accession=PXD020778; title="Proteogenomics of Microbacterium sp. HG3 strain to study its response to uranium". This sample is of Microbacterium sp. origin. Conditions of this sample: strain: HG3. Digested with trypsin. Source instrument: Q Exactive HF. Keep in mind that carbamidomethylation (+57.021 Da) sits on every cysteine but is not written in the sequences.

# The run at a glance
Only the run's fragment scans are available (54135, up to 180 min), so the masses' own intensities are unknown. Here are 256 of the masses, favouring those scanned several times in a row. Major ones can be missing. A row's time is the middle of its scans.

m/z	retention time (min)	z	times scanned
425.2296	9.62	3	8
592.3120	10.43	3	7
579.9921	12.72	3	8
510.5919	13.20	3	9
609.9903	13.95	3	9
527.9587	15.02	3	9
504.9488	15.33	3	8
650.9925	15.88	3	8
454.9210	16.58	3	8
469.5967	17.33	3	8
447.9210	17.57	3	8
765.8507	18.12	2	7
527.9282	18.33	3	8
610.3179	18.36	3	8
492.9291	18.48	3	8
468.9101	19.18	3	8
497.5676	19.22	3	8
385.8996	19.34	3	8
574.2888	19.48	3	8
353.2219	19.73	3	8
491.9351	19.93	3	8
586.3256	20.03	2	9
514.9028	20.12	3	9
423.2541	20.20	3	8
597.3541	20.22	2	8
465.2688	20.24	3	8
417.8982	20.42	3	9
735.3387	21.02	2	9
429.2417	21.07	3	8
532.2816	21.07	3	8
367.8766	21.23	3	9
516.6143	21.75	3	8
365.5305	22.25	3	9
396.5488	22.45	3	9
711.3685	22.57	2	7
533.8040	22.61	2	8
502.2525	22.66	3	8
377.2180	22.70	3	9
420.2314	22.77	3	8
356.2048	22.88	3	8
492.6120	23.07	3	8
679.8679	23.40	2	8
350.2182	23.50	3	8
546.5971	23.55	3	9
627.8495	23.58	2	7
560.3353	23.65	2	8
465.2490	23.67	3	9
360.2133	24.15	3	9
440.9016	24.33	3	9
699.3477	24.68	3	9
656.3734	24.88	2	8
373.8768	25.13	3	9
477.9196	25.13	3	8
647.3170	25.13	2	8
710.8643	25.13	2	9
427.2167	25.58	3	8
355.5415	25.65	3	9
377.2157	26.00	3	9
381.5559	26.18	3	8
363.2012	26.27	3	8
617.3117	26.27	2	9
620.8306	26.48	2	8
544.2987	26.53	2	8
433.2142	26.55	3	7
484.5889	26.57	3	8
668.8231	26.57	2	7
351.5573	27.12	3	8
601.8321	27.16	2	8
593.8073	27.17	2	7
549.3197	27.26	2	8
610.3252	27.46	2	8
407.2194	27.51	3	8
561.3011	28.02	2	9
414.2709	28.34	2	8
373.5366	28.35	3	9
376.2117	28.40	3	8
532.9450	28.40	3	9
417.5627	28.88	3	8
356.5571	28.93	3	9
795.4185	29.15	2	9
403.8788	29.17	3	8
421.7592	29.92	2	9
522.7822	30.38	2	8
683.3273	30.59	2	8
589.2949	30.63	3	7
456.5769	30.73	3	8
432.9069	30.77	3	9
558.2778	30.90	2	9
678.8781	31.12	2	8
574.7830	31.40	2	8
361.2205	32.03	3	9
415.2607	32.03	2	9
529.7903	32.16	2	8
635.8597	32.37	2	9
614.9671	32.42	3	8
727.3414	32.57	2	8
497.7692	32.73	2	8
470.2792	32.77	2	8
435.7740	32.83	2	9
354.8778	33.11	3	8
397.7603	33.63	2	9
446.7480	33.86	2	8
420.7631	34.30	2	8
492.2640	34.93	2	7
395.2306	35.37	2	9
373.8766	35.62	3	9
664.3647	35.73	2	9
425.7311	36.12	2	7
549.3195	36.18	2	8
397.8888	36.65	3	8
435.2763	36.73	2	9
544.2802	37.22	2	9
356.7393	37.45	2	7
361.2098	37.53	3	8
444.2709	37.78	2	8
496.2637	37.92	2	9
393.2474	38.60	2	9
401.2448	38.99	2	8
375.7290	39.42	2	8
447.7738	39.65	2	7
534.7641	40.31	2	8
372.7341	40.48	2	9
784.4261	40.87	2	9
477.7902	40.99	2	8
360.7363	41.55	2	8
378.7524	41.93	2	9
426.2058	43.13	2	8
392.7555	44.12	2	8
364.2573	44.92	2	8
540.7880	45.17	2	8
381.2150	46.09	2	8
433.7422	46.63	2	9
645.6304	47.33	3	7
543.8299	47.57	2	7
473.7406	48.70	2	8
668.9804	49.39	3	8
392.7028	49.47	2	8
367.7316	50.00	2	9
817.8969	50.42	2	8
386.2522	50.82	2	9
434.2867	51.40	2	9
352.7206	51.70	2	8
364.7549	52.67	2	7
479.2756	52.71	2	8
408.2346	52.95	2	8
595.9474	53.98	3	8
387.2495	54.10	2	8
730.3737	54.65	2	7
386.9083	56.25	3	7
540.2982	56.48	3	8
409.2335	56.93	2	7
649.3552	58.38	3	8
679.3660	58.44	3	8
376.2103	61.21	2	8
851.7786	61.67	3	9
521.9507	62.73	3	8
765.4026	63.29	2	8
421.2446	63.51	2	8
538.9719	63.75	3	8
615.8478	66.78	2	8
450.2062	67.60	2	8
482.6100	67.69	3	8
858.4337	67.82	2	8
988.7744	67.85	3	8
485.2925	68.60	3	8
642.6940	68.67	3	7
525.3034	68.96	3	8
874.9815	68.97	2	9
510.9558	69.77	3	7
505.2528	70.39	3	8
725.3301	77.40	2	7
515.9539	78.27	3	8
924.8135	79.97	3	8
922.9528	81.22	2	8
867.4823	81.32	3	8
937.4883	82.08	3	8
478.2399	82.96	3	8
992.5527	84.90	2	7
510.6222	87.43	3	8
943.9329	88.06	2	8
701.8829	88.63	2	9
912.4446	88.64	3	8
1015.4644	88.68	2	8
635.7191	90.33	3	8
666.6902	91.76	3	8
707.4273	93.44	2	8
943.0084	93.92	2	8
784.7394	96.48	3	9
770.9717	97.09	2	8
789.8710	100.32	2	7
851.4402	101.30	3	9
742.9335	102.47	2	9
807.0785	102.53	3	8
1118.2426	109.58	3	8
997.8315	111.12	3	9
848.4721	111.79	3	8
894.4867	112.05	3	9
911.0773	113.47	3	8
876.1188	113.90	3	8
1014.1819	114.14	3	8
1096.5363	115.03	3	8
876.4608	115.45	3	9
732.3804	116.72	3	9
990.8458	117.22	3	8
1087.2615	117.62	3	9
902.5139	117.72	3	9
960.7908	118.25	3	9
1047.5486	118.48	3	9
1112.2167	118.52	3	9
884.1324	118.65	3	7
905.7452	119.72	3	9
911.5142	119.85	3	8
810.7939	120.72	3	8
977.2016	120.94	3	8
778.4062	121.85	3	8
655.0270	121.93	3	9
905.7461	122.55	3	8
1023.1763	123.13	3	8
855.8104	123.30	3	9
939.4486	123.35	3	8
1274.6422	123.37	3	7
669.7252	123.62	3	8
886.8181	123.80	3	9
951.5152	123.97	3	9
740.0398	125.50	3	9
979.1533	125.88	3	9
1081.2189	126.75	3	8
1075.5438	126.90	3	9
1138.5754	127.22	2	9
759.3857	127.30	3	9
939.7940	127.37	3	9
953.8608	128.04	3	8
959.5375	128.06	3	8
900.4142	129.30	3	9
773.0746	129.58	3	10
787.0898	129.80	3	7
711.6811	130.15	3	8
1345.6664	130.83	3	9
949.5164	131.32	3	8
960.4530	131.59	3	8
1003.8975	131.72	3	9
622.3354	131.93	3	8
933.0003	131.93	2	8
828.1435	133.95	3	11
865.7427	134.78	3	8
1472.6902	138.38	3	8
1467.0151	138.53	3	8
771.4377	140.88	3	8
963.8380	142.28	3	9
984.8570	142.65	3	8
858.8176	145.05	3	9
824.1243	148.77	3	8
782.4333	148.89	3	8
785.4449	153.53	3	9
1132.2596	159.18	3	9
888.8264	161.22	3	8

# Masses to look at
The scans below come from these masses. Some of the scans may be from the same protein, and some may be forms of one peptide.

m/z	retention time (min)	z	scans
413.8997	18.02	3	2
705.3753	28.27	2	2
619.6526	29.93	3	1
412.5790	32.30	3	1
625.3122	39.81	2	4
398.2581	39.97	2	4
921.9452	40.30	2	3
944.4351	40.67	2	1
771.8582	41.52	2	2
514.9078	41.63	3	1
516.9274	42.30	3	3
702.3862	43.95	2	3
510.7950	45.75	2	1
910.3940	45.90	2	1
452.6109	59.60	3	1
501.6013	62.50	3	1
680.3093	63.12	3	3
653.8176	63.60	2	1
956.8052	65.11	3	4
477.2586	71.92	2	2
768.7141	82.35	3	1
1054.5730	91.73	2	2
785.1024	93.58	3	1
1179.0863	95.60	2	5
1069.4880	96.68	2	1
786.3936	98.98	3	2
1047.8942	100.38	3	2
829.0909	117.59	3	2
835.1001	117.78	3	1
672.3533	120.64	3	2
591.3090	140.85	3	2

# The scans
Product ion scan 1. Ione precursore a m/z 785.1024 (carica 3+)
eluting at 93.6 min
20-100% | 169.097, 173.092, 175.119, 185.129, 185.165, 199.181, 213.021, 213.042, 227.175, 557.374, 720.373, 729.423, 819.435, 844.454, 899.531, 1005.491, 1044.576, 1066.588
Explained peaks: no ion series assigned
Leading candidate: unidentified
Several fragments fit a peptide of similar m/z: IIEKPELWGLESIDGDALVVR, 3+, precursor 784.76. Ions: y1 175.12, b2 227.18, y5 557.37, y7 729.42, y8 844.45, y10 1044.58, b9 1066.59

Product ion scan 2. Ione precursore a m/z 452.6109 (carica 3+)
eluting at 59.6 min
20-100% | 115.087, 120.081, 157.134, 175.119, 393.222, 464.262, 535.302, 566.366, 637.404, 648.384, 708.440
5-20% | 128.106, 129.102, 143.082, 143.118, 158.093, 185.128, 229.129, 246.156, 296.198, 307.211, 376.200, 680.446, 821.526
Explained peaks:
535.30,y5
464.26,y4
708.44,b8
637.40,b7
175.12,y1
393.22,y3
120.08,Imm-F
648.38,y6
566.37,b6
115.09,AA-CO internal
157.13,AL-CO internal
185.13,AL internal
246.16,y2
821.53,b9
143.08,AA internal
229.13,y2-NH3
158.09,y1-NH3
296.20,PVV internal
307.21,b3-H2O
376.20,y3-NH3
680.45,a8
Leading candidate: KPVVAAAALAAFAR (almost certain, 99%)

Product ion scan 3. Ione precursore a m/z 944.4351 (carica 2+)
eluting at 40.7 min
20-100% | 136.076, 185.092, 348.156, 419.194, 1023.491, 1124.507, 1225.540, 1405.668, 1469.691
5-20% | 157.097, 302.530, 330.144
Explained peaks:
1469.69,y13
348.16,b3
136.08,Imm-Y
1405.67,y13-CH4SO
419.19,b4
185.09,b2
1124.51,y10
1225.54,y11
330.14,b3-H2O
157.10,a2
Leading candidate: SPYAPFTTSTM[+15.9949]QQEAGR (highly likely, 90%)
Source protein: DNA topoisomerase 1 (topA_1, A0A4Y4B4J7, Microbacterium maritypicum)

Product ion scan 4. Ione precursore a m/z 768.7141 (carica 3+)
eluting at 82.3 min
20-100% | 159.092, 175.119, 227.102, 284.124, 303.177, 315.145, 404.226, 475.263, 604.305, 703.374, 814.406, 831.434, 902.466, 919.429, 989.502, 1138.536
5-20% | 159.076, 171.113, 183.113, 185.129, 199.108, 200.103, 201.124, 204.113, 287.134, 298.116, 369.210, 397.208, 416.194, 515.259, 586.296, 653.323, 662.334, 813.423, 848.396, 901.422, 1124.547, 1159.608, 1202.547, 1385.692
Explained peaks:
604.31,y6
703.37,y7
989.50,y10
831.43,y8
159.09,Imm-W
475.26,y5
902.47,y9
284.12,PEG internal
315.15,WQ internal
175.12,y1
404.23,y4
227.10,PE internal
919.43,b8
303.18,y3
814.41,y8-NH3
159.08,SA internal
201.12,b2
200.10,AQ internal
1202.55,b11
171.11,GL internal
1159.61,y12
901.42,b8-H2O
397.21,PEGL internal
287.13,SAQ internal
848.40,b7
199.11,PE-CO internal
416.19,TWQ internal
183.11,b2-H2O
813.42,y8-H2O
662.33,b5
1385.69,y14
586.30,y6-H2O
515.26,b4
Leading candidate: VTWQFGEAPEGLSAQVEATGAR (almost certain, 99%)

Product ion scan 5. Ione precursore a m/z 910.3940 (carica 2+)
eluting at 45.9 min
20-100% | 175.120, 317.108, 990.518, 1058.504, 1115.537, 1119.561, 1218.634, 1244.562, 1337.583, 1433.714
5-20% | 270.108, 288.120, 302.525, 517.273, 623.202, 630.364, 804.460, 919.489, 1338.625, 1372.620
Explained peaks:
1115.54,y10
175.12,y1
1058.50,y9
317.11,b3
1244.56,y11
1372.62,y13
517.27,y4
630.36,y5
Leading candidate: SDNMGAEGPTDDIDINR (almost certain, 99%)
Probably mixed in: ASEVGSAVEADGTTASIVR, 2+, precursor 910.46. Ions: b3 288.12, y8 804.46, y9 919.49, y10 990.52, y11 1119.56, y12 1218.63, y15 1433.71

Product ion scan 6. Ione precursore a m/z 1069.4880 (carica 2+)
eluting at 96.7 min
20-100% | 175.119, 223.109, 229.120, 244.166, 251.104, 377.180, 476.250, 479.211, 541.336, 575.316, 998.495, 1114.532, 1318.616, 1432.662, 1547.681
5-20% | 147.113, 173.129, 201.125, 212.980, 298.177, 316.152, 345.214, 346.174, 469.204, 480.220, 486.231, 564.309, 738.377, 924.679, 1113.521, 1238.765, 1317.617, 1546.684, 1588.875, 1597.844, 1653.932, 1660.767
Explained peaks:
998.50,y8
175.12,y1
479.21,b4
377.18,y3
476.25,y4
251.10,b2
575.32,y5
223.11,a2
229.12,ID internal
201.13,SI internal
1546.68,y13
1113.52,y9
346.17,b3-H2O
316.15,SID internal
1317.62,y11
173.13,SI-CO internal
738.38,y6
Leading candidate: YSIDIDNGFDPYYVVSDR (almost certain, 99%)
Source protein: DNA topoisomerase 1 (topA_1, A0A4Y4B4J7, Microbacterium maritypicum)

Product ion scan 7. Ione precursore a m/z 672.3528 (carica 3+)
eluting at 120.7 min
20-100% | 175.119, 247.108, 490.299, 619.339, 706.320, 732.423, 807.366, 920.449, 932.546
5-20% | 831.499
Explained peaks:
732.42,y6
619.34,y5
920.45,b8
175.12,y1
932.55,y8
706.32,b6
807.37,b7
490.30,y4
831.50,y7
Leading candidate: SREAFDTLYTVLETLTR (almost certain, 99%)
Source protein: Isoleucine--tRNA ligase (ileS, A0ACD4BAE7, Microbacterium maritypicum)

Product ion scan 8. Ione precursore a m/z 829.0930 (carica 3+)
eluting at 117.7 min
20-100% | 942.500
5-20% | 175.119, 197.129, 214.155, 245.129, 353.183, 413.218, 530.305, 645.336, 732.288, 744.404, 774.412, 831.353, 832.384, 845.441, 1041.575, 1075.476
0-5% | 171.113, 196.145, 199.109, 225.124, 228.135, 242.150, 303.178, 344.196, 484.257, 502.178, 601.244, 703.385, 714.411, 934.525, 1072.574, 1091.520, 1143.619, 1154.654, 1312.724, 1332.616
Explained peaks:
942.50,y9
530.31,y5
1041.58,y10
175.12,y1
197.13,VP internal
645.34,y6
845.44,y8
744.40,y7
245.13,PF internal
1154.65,y11
228.14,VQ internal
1312.72,y13
344.20,VPF internal
171.11,PT-CO internal
199.11,PT internal
303.18,y3
Leading candidate: AGENEVMVPFVSAIVPTVDVQAGR (highly likely, 90%)
Source protein: Ribosome maturation factor RimM (rimM, A0ACD4B1K8, Microbacterium maritypicum)

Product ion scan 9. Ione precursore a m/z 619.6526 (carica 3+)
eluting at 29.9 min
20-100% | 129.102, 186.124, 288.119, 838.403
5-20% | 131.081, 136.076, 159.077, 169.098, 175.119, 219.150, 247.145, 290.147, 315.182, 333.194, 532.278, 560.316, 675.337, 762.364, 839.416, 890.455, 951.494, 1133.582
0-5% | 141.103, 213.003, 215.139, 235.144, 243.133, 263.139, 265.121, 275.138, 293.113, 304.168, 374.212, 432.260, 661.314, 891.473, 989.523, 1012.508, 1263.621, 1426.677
Explained peaks:
186.12,b2
175.12,y1
136.08,Imm-Y
762.36,y6
290.15,y2
333.19,b3
890.46,y7
169.10,b2-NH3
1133.58,y10
532.28,y4
315.18,b3-H2O
891.47,y15-H2O^2
661.31,y5
989.52,y8
432.26,b4
Leading candidate: GKFVYEGSVKTEIEDR (almost certain, 99%)
Probably mixed in: TGEIYDSVQAR, 2+, precursor 619.80. Ions: b2 159.08, b3 288.12, y3 374.21, y5 560.32, y7 838.40, y8 951.49

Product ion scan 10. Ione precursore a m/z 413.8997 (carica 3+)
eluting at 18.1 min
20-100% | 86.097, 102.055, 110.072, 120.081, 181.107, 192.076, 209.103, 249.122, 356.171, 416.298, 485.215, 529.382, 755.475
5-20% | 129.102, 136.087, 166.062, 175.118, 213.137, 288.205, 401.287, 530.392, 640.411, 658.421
Explained peaks:
209.10,b2
86.10,Imm-L/I
529.38,y4
485.22,b4
356.17,b3
120.08,Imm-F
416.30,y3
110.07,Imm-H
102.06,Imm-E
181.11,a2
755.48,y6
658.42,y5
640.41,y5-H2O
129.10,y1-H2O
Leading candidate: AHFEPELIRK (almost certain, 99%)
Source protein: ATPase (F6W70_10945, A0AAD3ZXE1, Microbacterium maritypicum)

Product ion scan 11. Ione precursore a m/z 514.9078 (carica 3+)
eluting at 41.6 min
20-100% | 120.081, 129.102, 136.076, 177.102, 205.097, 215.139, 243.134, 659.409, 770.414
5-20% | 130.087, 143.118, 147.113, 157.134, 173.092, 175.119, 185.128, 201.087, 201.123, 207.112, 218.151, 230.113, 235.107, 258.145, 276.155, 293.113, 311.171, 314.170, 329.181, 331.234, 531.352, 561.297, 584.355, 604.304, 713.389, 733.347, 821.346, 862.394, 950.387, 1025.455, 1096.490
Explained peaks:
177.10,a2
120.08,Imm-F
136.08,Imm-Y
215.14,LE-CO internal
205.10,b2
243.13,LE internal
129.10,y1-H2O
862.39,y7
733.35,y6
147.11,y1
258.15,y2-H2O
276.16,y2
1096.49,y9
207.11,AY-CO internal
130.09,y1-NH3
1025.46,y8
604.30,y5
314.17,LEA internal
173.09,EA-CO internal
235.11,AY internal
293.11,YE internal
201.09,EA internal
Leading candidate: GFLEAYEEGRDEK (almost certain, 99%)
Source protein: DNA topoisomerase 1 (topA_1, A0A4Y4B4J7, Microbacterium maritypicum)
Probably mixed in: LNRVTEGLGATVLAK, 3+, precursor 514.64. Ions: y2 218.15, y3 331.23, y5 531.35, b5 584.36, y7 659.41, b6 713.39, b7 770.41

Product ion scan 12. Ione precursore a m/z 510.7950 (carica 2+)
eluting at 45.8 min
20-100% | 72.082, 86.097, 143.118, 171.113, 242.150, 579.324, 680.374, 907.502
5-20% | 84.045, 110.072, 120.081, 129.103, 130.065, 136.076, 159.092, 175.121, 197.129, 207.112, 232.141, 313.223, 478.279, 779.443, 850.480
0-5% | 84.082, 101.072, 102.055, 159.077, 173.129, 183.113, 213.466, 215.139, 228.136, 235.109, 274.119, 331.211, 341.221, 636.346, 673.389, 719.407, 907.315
Explained peaks:
86.10,Imm-L/I
680.37,y6
171.11,b2
242.15,b3
72.08,Imm-V
907.50,y9
143.12,a2
579.32,y5
779.44,y7
313.22,a4
175.12,y1
120.08,Imm-F
478.28,y4
850.48,y8
232.14,y2
331.21,y3
228.14,GAV internal
341.22,b4
Leading candidate: LGAVTTFVGR (almost certain, 99%)
Source protein: Molybdenum cofactor biosynthesis protein MoaE (NMQ05_01700, A0ACD4B6Y4, Microbacterium maritypicum)

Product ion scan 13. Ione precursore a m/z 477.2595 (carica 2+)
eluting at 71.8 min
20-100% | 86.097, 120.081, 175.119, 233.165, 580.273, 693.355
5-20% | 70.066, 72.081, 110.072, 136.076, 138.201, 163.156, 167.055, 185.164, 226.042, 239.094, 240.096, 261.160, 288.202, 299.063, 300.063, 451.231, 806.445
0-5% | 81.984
Explained peaks:
86.10,Imm-L/I
120.08,Imm-F
233.17,a2
693.36,y5
175.12,y1
580.27,y4
261.16,b2
806.45,y6
451.23,y3
Leading candidate: FLLEFER (almost certain, 99%)
Source protein: ATP-dependent helicase (NMQ05_11645, A0ACD4B2I9, Microbacterium maritypicum)

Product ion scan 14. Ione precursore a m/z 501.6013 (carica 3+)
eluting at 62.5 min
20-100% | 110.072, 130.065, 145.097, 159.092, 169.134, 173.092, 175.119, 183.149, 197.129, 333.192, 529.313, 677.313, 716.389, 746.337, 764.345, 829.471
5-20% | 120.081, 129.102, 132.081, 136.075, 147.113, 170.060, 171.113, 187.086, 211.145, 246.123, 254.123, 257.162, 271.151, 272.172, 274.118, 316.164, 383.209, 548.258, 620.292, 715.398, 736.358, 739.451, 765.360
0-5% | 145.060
Explained peaks:
529.31,y4
333.19,y2
159.09,Imm-W
183.15,PI-CO internal
764.35,b6
746.34,b6-H2O
677.31,b5
197.13,PV internal
169.13,PV-CO internal
129.10,y1-H2O
739.45,y6
211.15,PI internal
147.11,y1
271.15,b2
383.21,PVW internal
254.12,b2-NH3
136.08,Imm-Y
620.29,b4
316.16,y2-NH3
145.06,GS internal
Leading candidate: NRYWGSPIPVWK (almost certain, 99%)
Source protein: a variant or close relative of Isoleucine--tRNA ligase (ileS, A0ACD4BAE7, Microbacterium maritypicum)

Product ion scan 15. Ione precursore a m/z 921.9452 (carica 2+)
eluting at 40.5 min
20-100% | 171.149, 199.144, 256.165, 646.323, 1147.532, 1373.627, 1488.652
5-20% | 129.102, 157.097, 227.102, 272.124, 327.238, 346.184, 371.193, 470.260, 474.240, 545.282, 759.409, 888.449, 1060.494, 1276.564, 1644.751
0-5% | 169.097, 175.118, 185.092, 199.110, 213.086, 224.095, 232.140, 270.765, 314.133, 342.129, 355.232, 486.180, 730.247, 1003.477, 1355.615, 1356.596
Explained peaks:
1373.63,y13
171.15,a2
199.14,b2
256.17,b3
1488.65,y14
1147.53,y11
646.32,y6
327.24,a4
1060.49,y10
470.26,b5
371.19,VGVD internal
888.45,y8
545.28,y5
227.10,PE internal
129.10,VG-CO internal
1644.75,y16
759.41,y7
272.12,GVD internal
474.24,y4
157.10,VG internal
1276.56,y12
346.18,y3
1003.48,y9
314.13,PES internal
232.14,y2
355.23,b4
486.18,PESGD internal
1355.62,y13-H2O
342.13,DPE internal
1356.60,y13-NH3
185.09,DP-CO internal
175.12,y1
213.09,DP internal
Leading candidate: VVGVDPESGDEITAQNGR (almost certain, 99%)
Source protein: DNA topoisomerase 1 (topA_1, A0A4Y4B4J7, Microbacterium maritypicum)

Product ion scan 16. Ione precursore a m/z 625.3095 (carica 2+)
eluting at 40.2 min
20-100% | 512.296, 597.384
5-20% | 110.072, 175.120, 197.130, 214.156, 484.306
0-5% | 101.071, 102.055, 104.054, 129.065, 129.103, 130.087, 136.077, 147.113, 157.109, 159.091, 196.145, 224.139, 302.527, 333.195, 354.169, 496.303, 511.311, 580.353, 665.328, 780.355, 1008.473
Explained peaks:
214.16,a2
102.06,Imm-E
780.36,y7
665.33,y6
101.07,a1
354.17,b3-NH3
224.14,b2-H2O
129.10,y1-H2O
1008.47,y9
333.20,y2
130.09,y1-NH3
147.11,y1
159.09,Imm-W
Leading candidate: QLEVDGTSSWK (almost certain, 99%)
Source protein: Molybdenum cofactor biosynthesis protein MoaE (NMQ05_01700, A0ACD4B6Y4, Microbacterium maritypicum)

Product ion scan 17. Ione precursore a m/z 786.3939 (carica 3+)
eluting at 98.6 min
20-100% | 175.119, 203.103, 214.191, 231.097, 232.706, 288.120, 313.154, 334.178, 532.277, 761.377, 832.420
Explained peaks:
832.42,y7
203.10,a2
288.12,b3
175.12,y1
532.28,y4
761.38,y6
334.18,GIY internal
231.10,b2
Leading candidate: TEGIYAVVNFTATSAATQELDR (highly likely, 90%)

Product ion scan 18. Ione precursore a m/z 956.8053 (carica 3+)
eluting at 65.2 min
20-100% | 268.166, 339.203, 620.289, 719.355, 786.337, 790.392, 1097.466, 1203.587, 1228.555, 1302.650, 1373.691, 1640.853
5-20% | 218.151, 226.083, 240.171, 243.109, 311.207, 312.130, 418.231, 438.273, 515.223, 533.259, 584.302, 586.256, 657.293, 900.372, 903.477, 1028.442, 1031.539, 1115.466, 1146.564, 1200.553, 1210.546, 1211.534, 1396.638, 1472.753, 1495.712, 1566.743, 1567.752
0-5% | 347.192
Explained peaks:
1228.56,b12
1203.59,y12
268.17,PAV internal
339.20,PAVA internal
620.29,y6
1640.85,y17
790.39,y8
1097.47,b11-H2O
719.36,y7
1302.65,y13
786.34,b8
1373.69,y14
218.15,y2
1115.47,b11
1146.56,y11
1200.55,a12
903.48,y9
515.22,b5
657.29,b7
418.23,y4
1211.53,b12-NH3
1396.64,b14
1567.75,b16 iso1
438.27,PAVAV internal
533.26,y5
900.37,b9
1031.54,y10
586.26,b6
1210.55,b12-H2O
1495.71,b15
1472.75,y15
243.11,NQ internal
312.13,b3-NH3
1566.74,b16
1028.44,b10
347.19,y3
Leading candidate: RGDADAAENQSLPAVAVGDQLAVSDAEAK (almost certain, 99%)
Source protein: DNA topoisomerase 1 (topA_1, A0A4Y4B4J7, Microbacterium maritypicum)

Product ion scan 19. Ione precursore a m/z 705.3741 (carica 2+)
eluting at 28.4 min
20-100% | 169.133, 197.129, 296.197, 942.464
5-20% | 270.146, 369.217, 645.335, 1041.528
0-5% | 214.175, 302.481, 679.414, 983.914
Explained peaks:
942.46,y10
197.13,PV internal
296.20,PVV internal
169.13,PV-CO internal
369.22,b4
1041.53,y11
645.34,y7
270.15,b3
Leading candidate: TAPVVPAEGGAVEGR (highly likely, 90%)

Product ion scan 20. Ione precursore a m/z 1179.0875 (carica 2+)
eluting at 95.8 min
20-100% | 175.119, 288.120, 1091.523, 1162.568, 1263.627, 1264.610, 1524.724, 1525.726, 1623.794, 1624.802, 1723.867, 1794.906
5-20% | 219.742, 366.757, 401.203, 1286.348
Explained peaks:
1525.73,b15
1263.63,y12
1524.72,y14
1623.79,y15
175.12,y1
288.12,b3
1162.57,y11
1091.52,y10
401.20,b4
Leading candidate: TEGIYAVVNFTATSAATQELDR (highly likely, 90%)

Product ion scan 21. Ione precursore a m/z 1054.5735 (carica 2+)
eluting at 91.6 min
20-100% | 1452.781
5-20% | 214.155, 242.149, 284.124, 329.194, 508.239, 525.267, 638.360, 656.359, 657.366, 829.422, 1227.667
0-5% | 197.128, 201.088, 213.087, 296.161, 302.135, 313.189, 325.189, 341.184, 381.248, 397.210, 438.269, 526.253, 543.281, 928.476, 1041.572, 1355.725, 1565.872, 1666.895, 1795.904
Explained peaks:
1452.78,y15
829.42,y8
657.37,y6
242.15,b2
284.12,AET-H2O internal
1227.67,y12
329.19,y3
656.36,b6
214.16,a2
525.27,b5-H2O
638.36,b6-H2O
1666.90,y17
1355.73,y14
1565.87,y16
928.48,y9
1041.57,y10
526.25,b5-NH3
302.14,AET internal
201.09,AE internal
543.28,b5
313.19,b3
296.16,b3-NH3
Leading candidate: QIAETLPGASVLVGDLSQPGR (almost certain, 99%)

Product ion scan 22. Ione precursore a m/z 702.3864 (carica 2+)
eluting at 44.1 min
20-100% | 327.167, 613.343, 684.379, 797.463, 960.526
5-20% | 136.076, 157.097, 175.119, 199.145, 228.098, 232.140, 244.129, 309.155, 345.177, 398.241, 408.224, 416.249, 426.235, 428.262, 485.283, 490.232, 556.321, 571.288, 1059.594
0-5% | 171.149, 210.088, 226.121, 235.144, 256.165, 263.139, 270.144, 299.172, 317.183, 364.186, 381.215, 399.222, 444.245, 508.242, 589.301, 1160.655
Explained peaks:
960.53,y10
684.38,y8
797.46,y9
613.34,y7
327.17,b4-H2O
485.28,y5
1059.59,y11
345.18,b4
426.24,b5-H2O
157.10,b2
232.14,y2
556.32,y6
136.08,Imm-Y
175.12,y1
428.26,y4
244.13,b3
416.25,a5
317.18,a4
444.25,b5
226.12,b3-H2O
263.14,VY internal
364.19,TVY internal
589.30,b6-H2O
235.14,VY-CO internal
Leading candidate: VGSTVYIAGAGPVGR (almost certain, 99%)

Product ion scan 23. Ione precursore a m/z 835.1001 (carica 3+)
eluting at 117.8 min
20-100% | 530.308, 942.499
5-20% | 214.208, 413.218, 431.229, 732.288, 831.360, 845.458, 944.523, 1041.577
Explained peaks:
942.50,y9
530.31,y5
1041.58,y10
845.46,y8
431.23,y4
Leading candidate: AGENEVM[+15.9949]VPFVSAIVPTVDVQAGR isolated at M+2 (about even, 60%)
Source protein: Ribosome maturation factor RimM (rimM, A0ACD4B1K8, Microbacterium maritypicum), if the peptide is right

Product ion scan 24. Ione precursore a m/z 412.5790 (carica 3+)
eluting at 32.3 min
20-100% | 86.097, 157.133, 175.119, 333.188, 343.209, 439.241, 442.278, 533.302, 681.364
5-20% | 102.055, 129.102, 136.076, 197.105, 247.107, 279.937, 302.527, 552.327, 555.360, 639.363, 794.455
Explained peaks:
86.10,Imm-L/I
343.21,y3
175.12,y1
681.36,b7
439.24,b5
442.28,y4
102.06,Imm-E
794.46,b8
555.36,y5
197.11,b2-NH3
552.33,b6
Leading candidate: GRPGALELVPAR (almost certain, 99%)
Source protein: ATP-dependent helicase (NMQ05_11645, A0ACD4B2I9, Microbacterium maritypicum)

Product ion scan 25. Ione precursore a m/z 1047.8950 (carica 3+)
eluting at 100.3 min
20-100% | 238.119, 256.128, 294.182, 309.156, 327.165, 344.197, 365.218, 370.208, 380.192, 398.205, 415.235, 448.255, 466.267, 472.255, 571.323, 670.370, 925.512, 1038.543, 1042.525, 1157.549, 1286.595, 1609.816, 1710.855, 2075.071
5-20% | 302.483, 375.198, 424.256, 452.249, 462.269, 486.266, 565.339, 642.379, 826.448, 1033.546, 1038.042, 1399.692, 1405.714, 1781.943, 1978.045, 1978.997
Explained peaks:
670.37,y6
238.12,APS-H2O internal
1609.82,y15
571.32,PVFAGV internal
2075.07,y20
1042.53,y10
466.27,PPVAT internal
380.19,b5-H2O
294.18,VPP internal
256.13,APS internal
344.20,PVF internal
1157.55,y11
472.26,PVFAG internal
309.16,b4-H2O
1710.86,y16
370.21,a5
415.24,APVF internal
1286.60,y12
398.21,b5
365.22,PPVA internal
1038.54,y20^2 iso1
327.17,b4
452.25,PSAPV internal
1038.04,y20^2
1399.69,y13
462.27,y4
1978.05,y19
Leading candidate: AAPSAPVFAGVVPPVATPLLEDGSIDHASLSR (highly likely, 90%)

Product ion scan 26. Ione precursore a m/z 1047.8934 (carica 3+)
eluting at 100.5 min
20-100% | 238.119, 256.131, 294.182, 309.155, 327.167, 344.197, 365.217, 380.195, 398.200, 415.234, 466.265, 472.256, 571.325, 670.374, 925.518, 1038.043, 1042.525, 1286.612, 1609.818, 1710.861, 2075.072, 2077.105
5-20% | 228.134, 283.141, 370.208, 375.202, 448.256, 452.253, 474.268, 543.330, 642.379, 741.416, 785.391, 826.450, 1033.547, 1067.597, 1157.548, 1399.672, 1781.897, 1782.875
Same precursor as scan 25 and at about the same time. Shared peaks include that scan's y10, y11, y12, y13, y15, y16, y20 and y20^2.
Explained peaks:
238.12,APS-H2O internal
1609.82,y15
571.33,PVFAGV internal
2075.07,y20
1042.53,y10
380.20,b5-H2O
466.27,PPVAT internal
256.13,APS internal
1286.61,y12
365.22,PPVA internal
344.20,PVF internal
294.18,VPP internal
398.20,b5
472.26,PVFAG internal
415.23,APVF internal
309.16,b4-H2O
1038.04,y20^2
1710.86,y16
327.17,b4
1157.55,y11
375.20,VFAG internal
452.25,PSAPV internal
1399.67,y13
1067.60,b12
370.21,a5
785.39,y7
1781.90,y17
228.13,AGV internal
Leading candidate: AAPSAPVFAGVVPPVATPLLEDGSIDHASLSR (highly likely, 90%)

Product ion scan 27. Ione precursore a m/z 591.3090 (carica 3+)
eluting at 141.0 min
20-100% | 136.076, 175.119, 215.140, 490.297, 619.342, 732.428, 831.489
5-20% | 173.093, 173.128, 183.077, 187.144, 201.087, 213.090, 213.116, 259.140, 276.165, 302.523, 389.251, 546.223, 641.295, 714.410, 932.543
Relative to scan 7, this peptide measures about 243.13 Da lighter. Shared peaks include scan 7's y1, y4, y5, y6, y7 and y8.
Explained peaks:
732.43,y6
136.08,Imm-Y
619.34,y5
490.30,y4
831.49,y7
175.12,y1
215.14,TL internal
187.14,TL-CO internal
389.25,y3
932.54,y8
259.14,y2-NH3
546.22,b5-H2O
276.17,y2
173.09,a2
714.41,y6-H2O
183.08,b2-H2O
201.09,b2
Leading candidate: EAFDTLYTVLETLTR (almost certain, 99%)
Source protein: Isoleucine--tRNA ligase (ileS, A0ACD4BAE7, Microbacterium maritypicum)

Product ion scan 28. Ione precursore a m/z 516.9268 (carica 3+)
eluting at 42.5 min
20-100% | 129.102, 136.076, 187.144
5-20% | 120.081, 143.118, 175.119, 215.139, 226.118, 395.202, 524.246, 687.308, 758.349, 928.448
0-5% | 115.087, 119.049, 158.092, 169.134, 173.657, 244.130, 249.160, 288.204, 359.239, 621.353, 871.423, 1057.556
Explained peaks:
187.14,a2
136.08,Imm-Y
175.12,y1
928.45,y8
758.35,y6
215.14,b2
395.20,y3
524.25,y4
687.31,y5
871.42,y7
244.13,DK internal
158.09,y1-NH3
Leading candidate: TLYDKGLAYEGYR (almost certain, 99%)
Source protein: Isoleucine--tRNA ligase (ileS, A0ACD4BAE7, Microbacterium maritypicum)

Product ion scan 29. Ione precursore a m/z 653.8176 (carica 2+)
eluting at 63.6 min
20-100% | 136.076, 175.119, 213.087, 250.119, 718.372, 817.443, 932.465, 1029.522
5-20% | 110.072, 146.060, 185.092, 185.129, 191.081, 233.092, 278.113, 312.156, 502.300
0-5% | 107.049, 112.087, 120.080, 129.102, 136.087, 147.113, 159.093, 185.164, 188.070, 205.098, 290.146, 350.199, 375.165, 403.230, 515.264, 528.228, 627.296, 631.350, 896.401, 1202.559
Explained peaks:
250.12,a2
1029.52,y9
136.08,Imm-Y
213.09,PD internal
718.37,y6
175.12,y1
817.44,y7
932.47,y8
185.09,PD-CO internal
278.11,b2
312.16,PDV internal
502.30,y4
403.23,y3
290.15,y2
528.23,PDVSE internal
627.30,PDVSEV internal
375.17,b3
515.26,y9^2
112.09,Imm-R-NH3
Leading candidate: NYPDVSEVLDR (almost certain, 99%)
Source protein: Isoleucine--tRNA ligase (ileS, A0ACD4BAE7, Microbacterium maritypicum)

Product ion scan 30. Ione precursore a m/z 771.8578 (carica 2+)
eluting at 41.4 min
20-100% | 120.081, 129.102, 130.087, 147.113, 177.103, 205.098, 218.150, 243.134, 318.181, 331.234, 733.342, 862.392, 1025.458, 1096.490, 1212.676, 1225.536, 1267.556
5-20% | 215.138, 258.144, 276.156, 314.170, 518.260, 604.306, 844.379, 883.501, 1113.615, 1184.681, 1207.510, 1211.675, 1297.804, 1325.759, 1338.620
Same neutral mass as scan 11, in a different charge state and at about the same time. The peaks in common include that scan's b2, y1, y2, y5, y6, y7, y8 and y9.
Explained peaks:
1096.49,y9
1025.46,y8
205.10,b2
177.10,a2
1225.54,y10
147.11,y1
129.10,y1-H2O
243.13,LE internal
130.09,y1-NH3
862.39,y7
318.18,b3
120.08,Imm-F
1267.56,b11
733.34,y6
258.14,y2-H2O
604.31,y5
276.16,y2
1338.62,y11
314.17,LEA internal
215.14,LE-CO internal
518.26,b5
844.38,y7-H2O
Leading candidate: GFLEAYEEGRDEK (almost certain, 99%)
Source protein: DNA topoisomerase 1 (topA_1, A0A4Y4B4J7, Microbacterium maritypicum)

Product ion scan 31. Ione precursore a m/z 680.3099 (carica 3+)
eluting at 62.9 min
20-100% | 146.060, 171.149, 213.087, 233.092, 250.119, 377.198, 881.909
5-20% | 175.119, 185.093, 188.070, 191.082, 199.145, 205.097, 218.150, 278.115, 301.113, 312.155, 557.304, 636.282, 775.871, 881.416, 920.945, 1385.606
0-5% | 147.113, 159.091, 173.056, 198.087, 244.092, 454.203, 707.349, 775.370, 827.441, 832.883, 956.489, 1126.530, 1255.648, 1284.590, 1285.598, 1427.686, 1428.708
Against scan 29, this peptide measures about 732.29 Da heavier. Shared peaks include scan 29's b2 and y1. Shifted by that mass, divided by the ion's charge: that scan's y9^2 to 881.42 (y16^2 here).
Explained peaks:
250.12,a2
377.20,y3
881.91,y16^2 iso1
175.12,y1
636.28,y6
881.42,y16^2
312.16,PDV internal
278.12,b2
775.37,y14^2
454.20,y8^2
832.88,y15^2
Leading candidate: NYPDVSEVLDRDGSDAMR (highly likely, 90%)
Source protein: Isoleucine--tRNA ligase (ileS, A0ACD4BAE7, Microbacterium maritypicum)

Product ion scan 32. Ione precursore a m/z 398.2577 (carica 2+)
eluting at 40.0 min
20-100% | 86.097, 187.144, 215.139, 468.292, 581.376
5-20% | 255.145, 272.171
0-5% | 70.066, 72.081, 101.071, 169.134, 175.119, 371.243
Explained peaks:
187.14,a2
468.29,y4
215.14,b2
86.10,Imm-L/I
581.38,y5
255.15,y2-NH3
272.17,y2
70.07,Imm-P
175.12,y1
371.24,y3
72.08,Imm-V
Leading candidate: TILPVPR (almost certain, 99%)
Source protein: Bifunctional enzyme IspD/IspF (ispD, A0AAJ5SFP0, Microbacterium maritypicum)

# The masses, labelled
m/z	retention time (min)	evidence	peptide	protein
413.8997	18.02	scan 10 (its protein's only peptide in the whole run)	AHFEPELIRK	ATPase (A0AAD3ZXE1) (rests on one peptide)
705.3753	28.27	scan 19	TAPVVPAEGGAVEGR	-
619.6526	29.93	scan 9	GKFVYEGSVKTEIEDR	-
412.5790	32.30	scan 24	GRPGALELVPAR	ATP-dependent helicase (A0ACD4B2I9)
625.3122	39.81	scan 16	QLEVDGTSSWK	Molybdenum cofactor biosynthesis protein MoaE (A0ACD4B6Y4)
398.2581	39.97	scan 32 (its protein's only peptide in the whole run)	TILPVPR	ispD (rests on one peptide)
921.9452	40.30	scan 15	VVGVDPESGDEITAQNGR	DNA topoisomerase 1 (A0A4Y4B4J7)
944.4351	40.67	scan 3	SPYAPFTTSTM[+15.9949]QQEAGR	DNA topoisomerase 1 (A0A4Y4B4J7)
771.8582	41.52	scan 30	GFLEAYEEGRDEK	DNA topoisomerase 1 (A0A4Y4B4J7)
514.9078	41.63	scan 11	GFLEAYEEGRDEK	DNA topoisomerase 1 (A0A4Y4B4J7)
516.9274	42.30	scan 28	TLYDKGLAYEGYR	ileS
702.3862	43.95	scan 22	VGSTVYIAGAGPVGR	-
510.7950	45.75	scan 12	LGAVTTFVGR	Molybdenum cofactor biosynthesis protein MoaE (A0ACD4B6Y4)
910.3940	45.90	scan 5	SDNMGAEGPTDDIDINR	-
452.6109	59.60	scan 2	KPVVAAAALAAFAR	-
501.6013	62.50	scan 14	NRYWGSPIPVWK	a variant or close relative of ileS
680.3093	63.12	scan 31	NYPDVSEVLDRDGSDAMR	ileS
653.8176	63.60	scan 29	NYPDVSEVLDR	ileS
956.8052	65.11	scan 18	RGDADAAENQSLPAVAVGDQLAVSDAEAK	DNA topoisomerase 1 (A0A4Y4B4J7)
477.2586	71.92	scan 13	FLLEFER	ATP-dependent helicase (A0ACD4B2I9)
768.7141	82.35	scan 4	VTWQFGEAPEGLSAQVEATGAR	-
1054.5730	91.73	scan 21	QIAETLPGASVLVGDLSQPGR	-
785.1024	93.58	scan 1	not assigned	-
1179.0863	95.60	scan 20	TEGIYAVVNFTATSAATQELDR	-
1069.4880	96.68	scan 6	YSIDIDNGFDPYYVVSDR	DNA topoisomerase 1 (A0A4Y4B4J7)
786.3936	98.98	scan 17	TEGIYAVVNFTATSAATQELDR	-
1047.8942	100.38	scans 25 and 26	AAPSAPVFAGVVPPVATPLLEDGSIDHASLSR	-
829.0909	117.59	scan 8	AGENEVMVPFVSAIVPTVDVQAGR	rimM
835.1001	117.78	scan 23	AGENEVM[+15.9949]VPFVSAIVPTVDVQAGR isolated at M+2 (uncertain)	rimM, if the peptide is right
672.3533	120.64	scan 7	SREAFDTLYTVLETLTR	ileS
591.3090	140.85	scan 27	EAFDTLYTVLETLTR	ileS

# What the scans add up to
- Scans 3, 6, 11, 15, 18 and 30: 5 peptides of DNA topoisomerase 1 (topA_1, A0A4Y4B4J7, Microbacterium maritypicum). These scans cover residues 56-73, 279-295, 440-481 and 757-774 of its 953 residues.
- Scans 7, 14, 27, 28, 29 and 31: 6 peptides of Isoleucine--tRNA ligase (ileS, A0ACD4BAE7, Microbacterium maritypicum) or of its close relatives.
- Scans 12 and 16: 2 peptides of Molybdenum cofactor biosynthesis protein MoaE (NMQ05_01700, A0ACD4B6Y4, Microbacterium maritypicum). These scans cover residues 28-37 and 130-140 of its 144 residues.
- Scans 13 and 24: 2 peptides of ATP-dependent helicase (NMQ05_11645, A0ACD4B2I9, Microbacterium maritypicum). These scans cover residues 259-265 and 295-306 of its 573 residues.